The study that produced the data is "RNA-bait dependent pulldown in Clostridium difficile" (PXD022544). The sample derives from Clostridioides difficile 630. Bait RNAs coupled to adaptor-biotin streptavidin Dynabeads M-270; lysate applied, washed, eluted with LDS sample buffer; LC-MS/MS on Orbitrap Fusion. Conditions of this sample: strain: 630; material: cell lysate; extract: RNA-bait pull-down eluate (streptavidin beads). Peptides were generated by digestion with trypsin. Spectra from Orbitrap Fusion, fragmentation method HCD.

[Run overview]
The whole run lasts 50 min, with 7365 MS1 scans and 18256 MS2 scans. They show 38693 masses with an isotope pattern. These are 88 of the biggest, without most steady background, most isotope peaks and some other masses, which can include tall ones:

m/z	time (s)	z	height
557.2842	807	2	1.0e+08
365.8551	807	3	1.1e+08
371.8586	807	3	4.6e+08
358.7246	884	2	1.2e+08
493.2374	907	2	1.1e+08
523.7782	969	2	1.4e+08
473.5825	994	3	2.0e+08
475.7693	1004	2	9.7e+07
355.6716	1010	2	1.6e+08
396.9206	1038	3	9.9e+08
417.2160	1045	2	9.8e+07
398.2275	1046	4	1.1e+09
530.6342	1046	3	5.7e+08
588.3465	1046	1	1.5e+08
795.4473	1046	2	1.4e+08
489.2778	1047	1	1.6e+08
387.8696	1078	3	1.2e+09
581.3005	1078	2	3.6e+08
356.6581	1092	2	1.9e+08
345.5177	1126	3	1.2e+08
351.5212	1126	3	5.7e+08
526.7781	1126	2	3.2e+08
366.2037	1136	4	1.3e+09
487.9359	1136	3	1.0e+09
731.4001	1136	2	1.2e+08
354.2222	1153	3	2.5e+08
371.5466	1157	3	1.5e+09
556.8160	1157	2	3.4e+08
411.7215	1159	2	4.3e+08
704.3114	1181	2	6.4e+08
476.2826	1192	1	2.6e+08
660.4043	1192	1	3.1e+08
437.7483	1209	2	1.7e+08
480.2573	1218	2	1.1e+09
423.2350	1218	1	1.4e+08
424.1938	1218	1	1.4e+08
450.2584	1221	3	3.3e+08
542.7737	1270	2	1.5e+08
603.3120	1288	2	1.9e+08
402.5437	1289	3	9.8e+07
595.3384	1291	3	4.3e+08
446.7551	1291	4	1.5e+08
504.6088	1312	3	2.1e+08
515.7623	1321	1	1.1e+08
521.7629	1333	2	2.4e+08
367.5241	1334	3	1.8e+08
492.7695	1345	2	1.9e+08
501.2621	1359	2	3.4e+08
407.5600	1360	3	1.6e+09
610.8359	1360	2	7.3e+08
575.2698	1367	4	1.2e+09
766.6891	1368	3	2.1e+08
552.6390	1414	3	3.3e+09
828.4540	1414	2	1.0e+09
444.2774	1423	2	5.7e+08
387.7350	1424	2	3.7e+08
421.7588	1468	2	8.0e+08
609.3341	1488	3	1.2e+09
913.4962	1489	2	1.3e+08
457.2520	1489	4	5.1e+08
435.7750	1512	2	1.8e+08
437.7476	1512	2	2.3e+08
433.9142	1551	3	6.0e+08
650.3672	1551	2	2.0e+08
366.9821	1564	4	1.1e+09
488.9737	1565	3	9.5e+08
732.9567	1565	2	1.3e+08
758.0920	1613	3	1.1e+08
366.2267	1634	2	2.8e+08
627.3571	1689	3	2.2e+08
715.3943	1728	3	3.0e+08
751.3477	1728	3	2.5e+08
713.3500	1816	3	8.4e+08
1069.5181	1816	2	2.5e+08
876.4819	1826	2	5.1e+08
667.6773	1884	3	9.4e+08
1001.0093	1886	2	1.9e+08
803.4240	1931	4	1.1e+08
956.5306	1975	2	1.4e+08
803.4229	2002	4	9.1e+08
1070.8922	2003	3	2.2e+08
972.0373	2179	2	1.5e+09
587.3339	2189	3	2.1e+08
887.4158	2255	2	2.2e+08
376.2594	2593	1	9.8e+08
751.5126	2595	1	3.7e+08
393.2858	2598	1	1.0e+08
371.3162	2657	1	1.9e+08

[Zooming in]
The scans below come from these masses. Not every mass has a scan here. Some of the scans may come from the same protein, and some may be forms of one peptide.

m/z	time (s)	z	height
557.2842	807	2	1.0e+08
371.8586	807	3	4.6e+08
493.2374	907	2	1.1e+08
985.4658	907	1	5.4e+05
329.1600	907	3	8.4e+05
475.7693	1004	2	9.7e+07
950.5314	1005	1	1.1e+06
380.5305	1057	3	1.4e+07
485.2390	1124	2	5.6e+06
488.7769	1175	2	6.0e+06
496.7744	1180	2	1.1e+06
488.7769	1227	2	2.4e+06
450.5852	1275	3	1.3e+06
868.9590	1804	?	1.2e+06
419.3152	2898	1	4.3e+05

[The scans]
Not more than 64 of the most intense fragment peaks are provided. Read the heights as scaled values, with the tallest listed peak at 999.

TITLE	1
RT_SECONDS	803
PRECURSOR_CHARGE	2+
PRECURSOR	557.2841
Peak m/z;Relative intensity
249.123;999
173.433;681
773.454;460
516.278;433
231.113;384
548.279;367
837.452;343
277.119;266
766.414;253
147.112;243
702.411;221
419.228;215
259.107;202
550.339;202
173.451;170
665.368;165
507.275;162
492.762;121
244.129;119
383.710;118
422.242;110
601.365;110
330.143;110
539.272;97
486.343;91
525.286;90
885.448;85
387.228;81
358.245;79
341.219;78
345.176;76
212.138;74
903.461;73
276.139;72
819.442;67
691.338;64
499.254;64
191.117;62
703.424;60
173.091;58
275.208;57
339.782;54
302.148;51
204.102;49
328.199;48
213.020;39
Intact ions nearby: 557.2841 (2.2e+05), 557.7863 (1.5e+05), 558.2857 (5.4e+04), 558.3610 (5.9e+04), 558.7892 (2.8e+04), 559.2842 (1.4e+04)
Match: EFATDKM(ox)KK
Posterior probability: 99%
Annotation: a(2) = 249.123, y(7)-CH4SO = 773.454, parent-H2O(2+) = 548.279, y(7) = 837.452, b(2) = 277.119, y(6) = 766.414, y(1) = 147.112, y(6)-CH4SO = 702.411, y(7)(2+) = 419.228, b(2)-H2O = 259.107, y(4) = 550.339, y(5) = 665.368, y(8)(2+) = 492.762, internal DK = 244.129, y(6)(2+) = 383.710, y(3) = 422.242, y(5)-CH4SO = 601.365, b(3)-H2O = 330.143, y(4)-CH4SO = 486.343, parent-CH4SO(2+) = 525.286, y(7)-CH4SO(2+) = 387.228, y(3)-CH4SO = 358.245, internal TDK = 345.176, b(8)-CH4SO = 903.461, internal KM(ox) = 276.139, y(7)-H2O = 819.442, internal AT = 173.091, y(2) = 275.208

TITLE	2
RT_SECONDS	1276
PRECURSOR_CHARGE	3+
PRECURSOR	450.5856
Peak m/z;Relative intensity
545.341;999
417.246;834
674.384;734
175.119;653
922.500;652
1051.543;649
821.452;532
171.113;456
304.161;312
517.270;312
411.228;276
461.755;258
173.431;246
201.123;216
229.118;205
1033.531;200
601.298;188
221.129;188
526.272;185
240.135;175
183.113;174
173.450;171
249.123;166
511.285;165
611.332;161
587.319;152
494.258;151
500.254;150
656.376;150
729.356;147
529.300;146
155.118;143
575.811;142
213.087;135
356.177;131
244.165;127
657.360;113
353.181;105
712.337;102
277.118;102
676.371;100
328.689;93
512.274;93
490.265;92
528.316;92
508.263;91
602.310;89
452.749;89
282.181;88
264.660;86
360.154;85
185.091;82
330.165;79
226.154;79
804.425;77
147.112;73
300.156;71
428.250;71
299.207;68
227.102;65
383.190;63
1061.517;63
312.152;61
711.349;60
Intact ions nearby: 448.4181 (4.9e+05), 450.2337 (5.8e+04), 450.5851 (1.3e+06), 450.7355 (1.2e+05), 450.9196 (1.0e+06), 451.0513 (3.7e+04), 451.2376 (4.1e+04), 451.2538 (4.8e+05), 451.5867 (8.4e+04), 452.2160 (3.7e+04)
Match: KAVQ(deam)TFEKLER
Posterior probability: 99%
Annotation: y(4) = 545.341, y(3) = 417.246, y(5) = 674.384, y(1) = 175.119, y(7) = 922.500, y(8) = 1051.543, y(6) = 821.452, internal AV = 171.113, y(2) = 304.161, y(8)-H2O(2+) = 517.270, y(6)(2+) = 411.228, y(7)(2+) = 461.755, internal VQ(deam)-CO = 201.123, internal VQ(deam) = 229.118, y(8)-H2O = 1033.531, internal TF-CO = 221.129, y(8)(2+) = 526.272, b(2)-NH3 = 183.113, internal TF = 249.123, b(5)-H2O = 511.285, y(10)(2+) = 611.332, y(5)-H2O = 656.376, b(5) = 529.300, y(9)(2+) = 575.811, y(5)-NH3 = 657.360, internal FE = 277.118, b(6) = 676.371, y(5)-H2O(2+) = 328.689, b(5)-NH3 = 512.274, y(4)-NH3 = 528.316, y(7)-H2O(2+) = 452.749, b(3)-NH3 = 282.181, y(4)-NH3(2+) = 264.660, internal VQ(deam)T = 330.165, y(6)-NH3 = 804.425, internal AVQ(deam) = 300.156, b(4) = 428.250, b(3) = 299.207

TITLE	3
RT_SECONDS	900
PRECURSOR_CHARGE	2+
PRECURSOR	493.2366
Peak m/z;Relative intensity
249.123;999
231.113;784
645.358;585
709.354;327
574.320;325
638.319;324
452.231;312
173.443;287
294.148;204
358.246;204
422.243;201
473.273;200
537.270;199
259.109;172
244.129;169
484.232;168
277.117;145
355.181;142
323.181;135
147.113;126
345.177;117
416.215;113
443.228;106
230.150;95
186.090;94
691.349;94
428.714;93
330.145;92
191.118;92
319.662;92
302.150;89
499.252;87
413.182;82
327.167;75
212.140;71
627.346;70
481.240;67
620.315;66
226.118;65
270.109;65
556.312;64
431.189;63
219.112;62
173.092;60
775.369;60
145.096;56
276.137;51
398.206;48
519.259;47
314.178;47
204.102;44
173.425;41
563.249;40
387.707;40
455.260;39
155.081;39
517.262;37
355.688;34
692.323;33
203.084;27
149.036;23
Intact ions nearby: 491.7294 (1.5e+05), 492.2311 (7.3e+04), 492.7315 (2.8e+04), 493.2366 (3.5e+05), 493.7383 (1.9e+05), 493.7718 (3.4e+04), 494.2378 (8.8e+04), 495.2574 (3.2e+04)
Relative to scan 1, the neutral mass is about 128.09 Da lighter. The peaks in common include that scan's b(2) and y(1). Shifted by that mass, divided by the ion's charge: scan 1's y(3) to 294.148 (y(2) here), y(4) to 422.243 (y(3) here), y(5) to 537.270 (y(4) here), y(6) to 638.319 (y(5) here), y(6)(2+) to 319.662 (y(5)(2+) here).
Match: EFATDKM(ox)K
Posterior probability: 99%
Annotation: a(2) = 249.123, y(6)-CH4SO = 645.358, y(6) = 709.354, y(5)-CH4SO = 574.320, y(5) = 638.319, y(2) = 294.148, y(3)-CH4SO = 358.246, y(3) = 422.243, y(4)-CH4SO = 473.273, y(4) = 537.270, b(2)-H2O = 259.109, internal DK = 244.129, parent-H2O(2+) = 484.232, b(2) = 277.117, y(6)(2+) = 355.181, y(6)-CH4SO(2+) = 323.181, y(1) = 147.113, internal TDK = 345.177, internal ATDK = 416.215, y(2)-CH4SO = 230.150, y(6)-H2O = 691.349, y(7)(2+) = 428.714, b(3)-H2O = 330.145, internal FA-CO = 191.118, y(5)(2+) = 319.662, internal TDK-H2O = 327.167, b(4)-H2O = 431.189, internal FA = 219.112, internal AT = 173.092, internal AT-CO = 145.096, y(2)-H2O = 276.137, y(4)-H2O = 519.259, internal AT-H2O = 155.081, b(6) = 692.323

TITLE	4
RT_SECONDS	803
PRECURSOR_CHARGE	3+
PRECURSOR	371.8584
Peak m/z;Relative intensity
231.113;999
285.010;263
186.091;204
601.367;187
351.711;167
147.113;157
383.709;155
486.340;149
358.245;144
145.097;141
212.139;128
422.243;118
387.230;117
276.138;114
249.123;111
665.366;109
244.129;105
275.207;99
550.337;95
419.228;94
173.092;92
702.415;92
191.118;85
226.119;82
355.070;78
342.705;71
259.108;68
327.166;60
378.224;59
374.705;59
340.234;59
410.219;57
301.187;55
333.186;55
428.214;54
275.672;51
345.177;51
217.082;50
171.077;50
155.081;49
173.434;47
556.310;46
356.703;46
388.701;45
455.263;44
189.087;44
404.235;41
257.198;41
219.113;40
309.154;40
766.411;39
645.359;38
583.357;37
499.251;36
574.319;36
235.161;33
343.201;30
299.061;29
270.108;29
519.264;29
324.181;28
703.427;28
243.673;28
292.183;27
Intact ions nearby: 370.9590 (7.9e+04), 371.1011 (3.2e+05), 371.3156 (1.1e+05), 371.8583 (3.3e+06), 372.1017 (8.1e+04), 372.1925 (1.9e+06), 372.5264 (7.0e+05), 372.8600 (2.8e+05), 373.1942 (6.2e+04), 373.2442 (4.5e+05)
Same neutral mass as scan 1, at another charge and at about the same time. The peaks in common include that scan's y(1), y(2), y(3), y(4), y(5), y(6), y(6)(2+) and y(7)(2+).
Match: EFATDKM(ox)KK
Posterior probability: 99%
Annotation: y(5)-CH4SO = 601.367, y(6)-CH4SO(2+) = 351.711, y(1) = 147.113, y(6)(2+) = 383.709, y(4)-CH4SO = 486.340, y(3)-CH4SO = 358.245, y(3) = 422.243, y(7)-CH4SO(2+) = 387.230, a(2) = 249.123, y(5) = 665.366, y(2) = 275.207, y(4) = 550.337, y(7)(2+) = 419.228, y(6)-CH4SO = 702.415, b(2)-H2O = 259.108, internal TDK-H2O = 327.166, y(6)-H2O(2+) = 374.705, y(7)-H2O(2+) = 410.219, y(5)-CH4SO(2+) = 301.187, y(5)(2+) = 333.186, y(4)(2+) = 275.672, internal TDK = 345.177, y(3)-H2O = 404.235, y(2)-H2O = 257.198, y(6) = 766.411, y(5)-H2O(2+) = 324.181, y(4)-CH4SO(2+) = 243.673

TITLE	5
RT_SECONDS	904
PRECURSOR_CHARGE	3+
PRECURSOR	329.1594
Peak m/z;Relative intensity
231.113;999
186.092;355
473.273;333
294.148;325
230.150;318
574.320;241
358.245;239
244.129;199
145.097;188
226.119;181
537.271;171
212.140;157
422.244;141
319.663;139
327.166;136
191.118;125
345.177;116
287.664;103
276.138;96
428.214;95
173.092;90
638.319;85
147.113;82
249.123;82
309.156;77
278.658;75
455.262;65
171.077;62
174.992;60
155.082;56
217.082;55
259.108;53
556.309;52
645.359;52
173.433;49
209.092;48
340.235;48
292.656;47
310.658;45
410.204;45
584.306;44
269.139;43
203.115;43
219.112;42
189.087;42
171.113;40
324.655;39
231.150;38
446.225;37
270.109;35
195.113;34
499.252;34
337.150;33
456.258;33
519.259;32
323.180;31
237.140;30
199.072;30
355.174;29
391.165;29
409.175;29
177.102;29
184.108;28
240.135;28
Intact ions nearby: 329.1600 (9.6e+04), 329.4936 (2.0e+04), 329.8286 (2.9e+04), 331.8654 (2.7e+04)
Same neutral mass as scan 3, at another charge and at about the same time. The peaks in common include that scan's y(1), y(2), y(3), y(4), y(5) and y(5)(2+).
Match: EFATDKM(ox)K
Posterior probability: 99%
Annotation: y(4)-CH4SO = 473.273, y(2) = 294.148, y(2)-CH4SO = 230.150, y(5)-CH4SO = 574.320, y(3)-CH4SO = 358.245, y(4) = 537.271, y(3) = 422.244, y(5)(2+) = 319.663, y(5)-CH4SO(2+) = 287.664, y(2)-H2O = 276.138, y(5) = 638.319, y(1) = 147.113, a(2) = 249.123, b(2)-H2O = 259.108, y(6)-CH4SO = 645.359, y(5)-H2O(2+) = 310.658, y(4)(2+) = 269.139, y(4)-H2O = 519.259, y(4)-CH4SO(2+) = 237.140

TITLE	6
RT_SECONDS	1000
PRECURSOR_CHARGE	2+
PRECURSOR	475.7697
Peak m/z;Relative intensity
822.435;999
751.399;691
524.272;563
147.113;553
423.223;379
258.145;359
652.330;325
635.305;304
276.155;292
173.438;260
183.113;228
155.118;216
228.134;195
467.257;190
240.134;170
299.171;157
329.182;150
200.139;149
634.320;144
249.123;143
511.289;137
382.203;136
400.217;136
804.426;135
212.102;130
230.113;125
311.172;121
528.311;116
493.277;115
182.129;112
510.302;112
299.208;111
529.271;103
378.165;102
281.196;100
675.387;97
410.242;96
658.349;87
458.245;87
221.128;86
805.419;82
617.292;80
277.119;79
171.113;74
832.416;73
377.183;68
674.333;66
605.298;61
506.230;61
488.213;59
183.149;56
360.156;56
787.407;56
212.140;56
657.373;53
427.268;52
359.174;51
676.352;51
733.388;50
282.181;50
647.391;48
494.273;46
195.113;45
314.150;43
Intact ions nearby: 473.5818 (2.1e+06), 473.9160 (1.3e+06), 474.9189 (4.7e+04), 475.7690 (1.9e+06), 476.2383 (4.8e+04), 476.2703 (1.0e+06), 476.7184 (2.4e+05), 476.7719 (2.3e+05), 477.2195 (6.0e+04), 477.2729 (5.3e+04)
Match: KAVQTFEK
Posterior probability: 99%
Annotation: y(7) = 822.435, y(6) = 751.399, y(4) = 524.272, y(1) = 147.113, y(3) = 423.223, y(2)-H2O = 258.145, y(5) = 652.330, y(5)-NH3 = 635.305, y(2) = 276.155, b(2)-NH3 = 183.113, internal VQ = 228.134, parent-NH3(2+) = 467.257, internal AVQ = 299.171, internal VQT = 329.182, b(2) = 200.139, y(5)-H2O = 634.320, internal TF = 249.123, b(5)-NH3 = 511.289, internal AVQT = 400.217, b(7) = 804.426, internal QT-H2O = 212.102, internal QT = 230.113, internal VQT-H2O = 311.172, b(5) = 528.311, b(2)-H2O = 182.129, b(5)-H2O = 510.302, b(3) = 299.208, internal TFE = 378.165, b(3)-H2O = 281.196, b(6) = 675.387, b(4)-NH3 = 410.242, b(6)-NH3 = 658.349, internal TF-CO = 221.128, internal FE = 277.119, internal AV = 171.113, internal QTF = 377.183, internal TFE-H2O = 360.156, b(7)-NH3 = 787.407, b(6)-H2O = 657.373, b(4) = 427.268, internal QTF-H2O = 359.174, y(6)-H2O = 733.388, b(3)-NH3 = 282.181, a(6) = 647.391

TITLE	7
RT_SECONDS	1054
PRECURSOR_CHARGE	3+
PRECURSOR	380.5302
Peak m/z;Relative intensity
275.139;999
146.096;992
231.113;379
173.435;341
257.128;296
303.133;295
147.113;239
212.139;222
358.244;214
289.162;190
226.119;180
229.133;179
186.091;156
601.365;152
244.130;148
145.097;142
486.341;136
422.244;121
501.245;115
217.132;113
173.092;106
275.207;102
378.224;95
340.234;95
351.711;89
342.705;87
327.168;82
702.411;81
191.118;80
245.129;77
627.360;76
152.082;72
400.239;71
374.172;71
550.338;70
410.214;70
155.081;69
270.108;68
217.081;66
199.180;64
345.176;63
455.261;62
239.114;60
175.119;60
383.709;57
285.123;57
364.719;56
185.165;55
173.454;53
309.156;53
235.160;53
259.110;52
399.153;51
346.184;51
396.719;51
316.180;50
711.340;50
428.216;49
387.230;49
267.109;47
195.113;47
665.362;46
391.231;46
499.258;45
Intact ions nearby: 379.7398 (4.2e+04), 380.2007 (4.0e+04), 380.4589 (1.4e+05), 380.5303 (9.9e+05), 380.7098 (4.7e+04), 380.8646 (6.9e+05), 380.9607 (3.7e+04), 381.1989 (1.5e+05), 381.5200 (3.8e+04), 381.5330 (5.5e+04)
Compared with scan 1, this peptide measures about 26.02 Da heavier. The peaks in common include scan 1's y(1), y(2), y(3), y(4), y(5) and y(6)(2+). Shifted by that mass: that scan's b(2) to 303.133.
Match: (+26)-EFATDKM(ox)KK
Posterior probability: 80%
Annotation: a(2) = 275.139, b(2) = 303.133, y(1) = 147.113, y(3)-CH4SO = 358.244, y(5)-CH4SO = 601.365, y(4)-CH4SO = 486.341, y(3) = 422.244, y(2) = 275.207, y(6)-CH4SO(2+) = 351.711, internal TDK-H2O = 327.168, y(6)-CH4SO = 702.411, b(3) = 374.172, y(4) = 550.338, internal TDK = 345.176, y(6)(2+) = 383.709, b(2)-H2O = 285.123, y(5) = 665.362

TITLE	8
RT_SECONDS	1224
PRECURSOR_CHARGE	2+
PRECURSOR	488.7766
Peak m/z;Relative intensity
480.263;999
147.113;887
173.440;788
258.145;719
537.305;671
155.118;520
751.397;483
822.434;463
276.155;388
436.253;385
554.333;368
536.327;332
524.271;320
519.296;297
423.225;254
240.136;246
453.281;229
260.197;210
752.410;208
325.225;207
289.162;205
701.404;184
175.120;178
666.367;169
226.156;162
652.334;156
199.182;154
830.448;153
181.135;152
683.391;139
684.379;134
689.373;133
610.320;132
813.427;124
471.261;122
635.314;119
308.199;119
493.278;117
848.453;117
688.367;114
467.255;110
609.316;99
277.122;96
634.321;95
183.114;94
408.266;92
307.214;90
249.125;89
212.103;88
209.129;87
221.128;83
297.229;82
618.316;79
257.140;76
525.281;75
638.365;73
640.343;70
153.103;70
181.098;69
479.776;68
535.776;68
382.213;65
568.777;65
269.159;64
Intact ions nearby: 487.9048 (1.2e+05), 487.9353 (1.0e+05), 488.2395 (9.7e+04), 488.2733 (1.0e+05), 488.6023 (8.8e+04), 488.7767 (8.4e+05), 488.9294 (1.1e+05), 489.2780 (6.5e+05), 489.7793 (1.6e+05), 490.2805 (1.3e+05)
Compared with scan 6, this peptide measures about 26.01 Da heavier. Recurring here: that scan's y(1), y(2), y(3), y(4), y(5), y(6) and y(7). Shifted by that mass: scan 6's b(2) to 226.156, b(3) to 325.225, b(4) to 453.281, b(5) to 554.333, b(6) to 701.404.
Match: (+26)-KAVQTFEK
Posterior probability: 90%
Annotation: parent-NH3(2+) = 480.263, y(1) = 147.113, y(2)-H2O = 258.145, b(5)-NH3 = 537.305, b(1) = 155.118, y(6) = 751.397, y(7) = 822.434, y(2) = 276.155, b(4)-NH3 = 436.253, b(5) = 554.333, b(5)-H2O = 536.327, y(4) = 524.271, y(3) = 423.225, b(4) = 453.281, b(3) = 325.225, b(6) = 701.404, b(2) = 226.156, y(5) = 652.334, b(7) = 830.448, b(6)-H2O = 683.391, b(6)-NH3 = 684.379, b(7)-NH3 = 813.427, y(5)-NH3 = 635.314, b(3)-NH3 = 308.199, y(5)-H2O = 634.321, b(3)-H2O = 307.214, internal TF = 249.125, b(2)-NH3 = 209.129, internal TF-CO = 221.128, a(3) = 297.229, parent-H2O(2+) = 479.776, b(5)-NH3(2+) = 269.159

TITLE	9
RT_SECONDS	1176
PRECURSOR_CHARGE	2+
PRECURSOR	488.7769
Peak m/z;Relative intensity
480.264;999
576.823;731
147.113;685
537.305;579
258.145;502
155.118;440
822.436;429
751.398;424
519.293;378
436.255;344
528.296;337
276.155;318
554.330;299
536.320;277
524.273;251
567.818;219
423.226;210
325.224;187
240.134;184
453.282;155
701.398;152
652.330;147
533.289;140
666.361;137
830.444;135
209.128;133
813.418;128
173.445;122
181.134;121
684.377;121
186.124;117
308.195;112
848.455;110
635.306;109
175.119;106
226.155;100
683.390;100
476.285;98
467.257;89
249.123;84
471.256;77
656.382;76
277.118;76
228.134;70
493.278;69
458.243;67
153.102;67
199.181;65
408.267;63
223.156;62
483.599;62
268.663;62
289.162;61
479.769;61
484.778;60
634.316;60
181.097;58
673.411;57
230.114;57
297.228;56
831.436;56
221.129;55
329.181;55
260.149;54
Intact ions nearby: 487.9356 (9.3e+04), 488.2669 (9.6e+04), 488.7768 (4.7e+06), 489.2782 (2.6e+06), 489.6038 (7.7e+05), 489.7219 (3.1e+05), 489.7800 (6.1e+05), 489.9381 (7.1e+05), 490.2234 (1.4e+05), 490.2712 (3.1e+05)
The same precursor as scan 8. Shared peaks include scan 8's b(7), y(1), y(2), y(3), y(4), y(5), y(6) and y(7).
Match: (+26)-KAVQTFEK
Posterior probability: 90%
Annotation: parent-NH3(2+) = 480.264, y(1) = 147.113, b(5)-NH3 = 537.305, y(2)-H2O = 258.145, b(1) = 155.118, y(7) = 822.436, y(6) = 751.398, b(4)-NH3 = 436.255, y(2) = 276.155, b(5) = 554.330, b(5)-H2O = 536.320, y(4) = 524.273, y(3) = 423.226, b(3) = 325.224, b(4) = 453.282, b(6) = 701.398, y(5) = 652.330, b(7) = 830.444, b(2)-NH3 = 209.128, b(7)-NH3 = 813.418, b(6)-NH3 = 684.377, b(3)-NH3 = 308.195, y(5)-NH3 = 635.306, b(2) = 226.155, b(6)-H2O = 683.390, internal TF = 249.123, internal FE = 277.118, internal VQ = 228.134, b(5)-H2O(2+) = 268.663, parent-H2O(2+) = 479.769, y(5)-H2O = 634.316, internal QT = 230.114, a(3) = 297.228, internal TF-CO = 221.129, internal VQT = 329.181

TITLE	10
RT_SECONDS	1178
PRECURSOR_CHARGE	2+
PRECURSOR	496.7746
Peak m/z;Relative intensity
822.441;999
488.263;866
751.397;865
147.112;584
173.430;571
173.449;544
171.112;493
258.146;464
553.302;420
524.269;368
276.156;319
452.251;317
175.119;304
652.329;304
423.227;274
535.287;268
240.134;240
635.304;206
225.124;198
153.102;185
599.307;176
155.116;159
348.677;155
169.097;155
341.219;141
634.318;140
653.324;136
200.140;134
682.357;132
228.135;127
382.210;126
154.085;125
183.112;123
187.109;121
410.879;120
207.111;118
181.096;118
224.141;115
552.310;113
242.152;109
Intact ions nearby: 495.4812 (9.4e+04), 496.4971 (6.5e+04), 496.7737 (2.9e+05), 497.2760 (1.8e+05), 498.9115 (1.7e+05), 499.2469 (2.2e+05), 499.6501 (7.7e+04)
Relative to scan 6, the neutral mass is about 42.01 Da heavier. Recurring here: scan 6's y(1), y(2), y(3), y(4), y(5), y(6) and y(7). Moved by the same mass: that scan's b(2) to 242.152, b(3) to 341.219.
Match: (ac)-KAVQTFEK
Posterior probability: 90%
Annotation: y(7) = 822.441, parent-NH3(2+) = 488.263, y(6) = 751.397, y(1) = 147.112, b(1) = 171.112, y(2)-H2O = 258.146, b(5)-NH3 = 553.302, y(4) = 524.269, y(2) = 276.156, b(4)-NH3 = 452.251, y(5) = 652.329, y(3) = 423.227, y(5)-NH3 = 635.304, b(2)-NH3 = 225.124, b(3) = 341.219, y(5)-H2O = 634.318, internal VQ-CO = 200.140, internal VQ = 228.135, b(2)-H2O = 224.141, b(5)-H2O = 552.310, b(2) = 242.152

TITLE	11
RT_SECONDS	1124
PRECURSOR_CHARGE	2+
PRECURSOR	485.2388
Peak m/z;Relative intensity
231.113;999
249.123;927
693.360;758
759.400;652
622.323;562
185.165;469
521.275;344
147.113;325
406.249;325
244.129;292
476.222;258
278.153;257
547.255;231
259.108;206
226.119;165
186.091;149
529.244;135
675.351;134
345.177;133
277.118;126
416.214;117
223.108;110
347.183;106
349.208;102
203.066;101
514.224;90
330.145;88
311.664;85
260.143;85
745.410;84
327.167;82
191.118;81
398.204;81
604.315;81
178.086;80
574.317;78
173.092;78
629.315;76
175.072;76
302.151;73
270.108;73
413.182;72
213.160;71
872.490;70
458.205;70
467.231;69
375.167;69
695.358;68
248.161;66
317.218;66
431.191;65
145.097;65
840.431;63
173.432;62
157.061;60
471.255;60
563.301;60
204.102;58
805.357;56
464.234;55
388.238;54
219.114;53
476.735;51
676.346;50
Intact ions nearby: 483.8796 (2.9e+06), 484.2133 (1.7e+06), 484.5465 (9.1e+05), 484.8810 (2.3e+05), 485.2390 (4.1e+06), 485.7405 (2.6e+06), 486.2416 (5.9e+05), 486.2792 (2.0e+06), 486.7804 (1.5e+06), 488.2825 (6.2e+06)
Relative to scan 5, this peptide measures about 15.99 Da lighter. Shared peaks include scan 5's y(1). Moved by the same mass, divided by the ion's charge: scan 5's y(2) to 278.153, y(3) to 406.249, y(4) to 521.275, y(5) to 622.323, y(5)(2+) to 311.664.
Match: EFATDKMK
Posterior probability: 99%
Annotation: a(2) = 249.123, y(6) = 693.360, y(5) = 622.323, y(4) = 521.275, y(1) = 147.113, y(3) = 406.249, internal DK = 244.129, y(2) = 278.153, b(2)-H2O = 259.108, y(6)-H2O = 675.351, internal TDK = 345.177, b(2) = 277.118, internal ATDK = 416.214, y(6)(2+) = 347.183, b(3)-H2O = 330.145, y(5)(2+) = 311.664, y(2)-H2O = 260.143, internal TDK-H2O = 327.167, internal FA-CO = 191.118, y(5)-H2O = 604.315, internal AT = 173.092, internal DKM = 375.167, b(4)-H2O = 431.191, internal AT-CO = 145.097, y(7) = 840.431, b(7)-H2O = 805.357, y(3)-H2O = 388.238, internal FA = 219.114

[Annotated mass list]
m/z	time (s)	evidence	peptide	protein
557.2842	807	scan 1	EFATDKM(ox)KK	pnp
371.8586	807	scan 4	EFATDKM(ox)KK	pnp
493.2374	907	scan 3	EFATDKM(ox)K	pnp
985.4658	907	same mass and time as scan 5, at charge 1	EFATDKM(ox)K	pnp
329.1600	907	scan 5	EFATDKM(ox)K	pnp
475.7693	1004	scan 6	KAVQTFEK	pnp
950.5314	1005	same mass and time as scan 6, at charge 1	KAVQTFEK	pnp
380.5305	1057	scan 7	(+26)-EFATDKM(ox)KK (uncertain)	pnp, if the peptide is right
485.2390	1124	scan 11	EFATDKMK	pnp
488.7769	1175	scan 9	(+26)-KAVQTFEK	pnp
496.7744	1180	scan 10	(ac)-KAVQTFEK	pnp
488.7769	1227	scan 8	(+26)-KAVQTFEK	pnp
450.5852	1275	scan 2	KAVQ(deam)TFEKLER	pnp
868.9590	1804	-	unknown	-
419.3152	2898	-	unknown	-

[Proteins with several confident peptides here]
- Scans 1, 2, 3, 4, 5, 6, 8, 9, 10 and 11: 4 peptides of Polyribonucleotide nucleotidyltransferase (pnp, Q18BI4). These scans cover residues 248-266 of its 703 residues. Scan 7 may belong here too.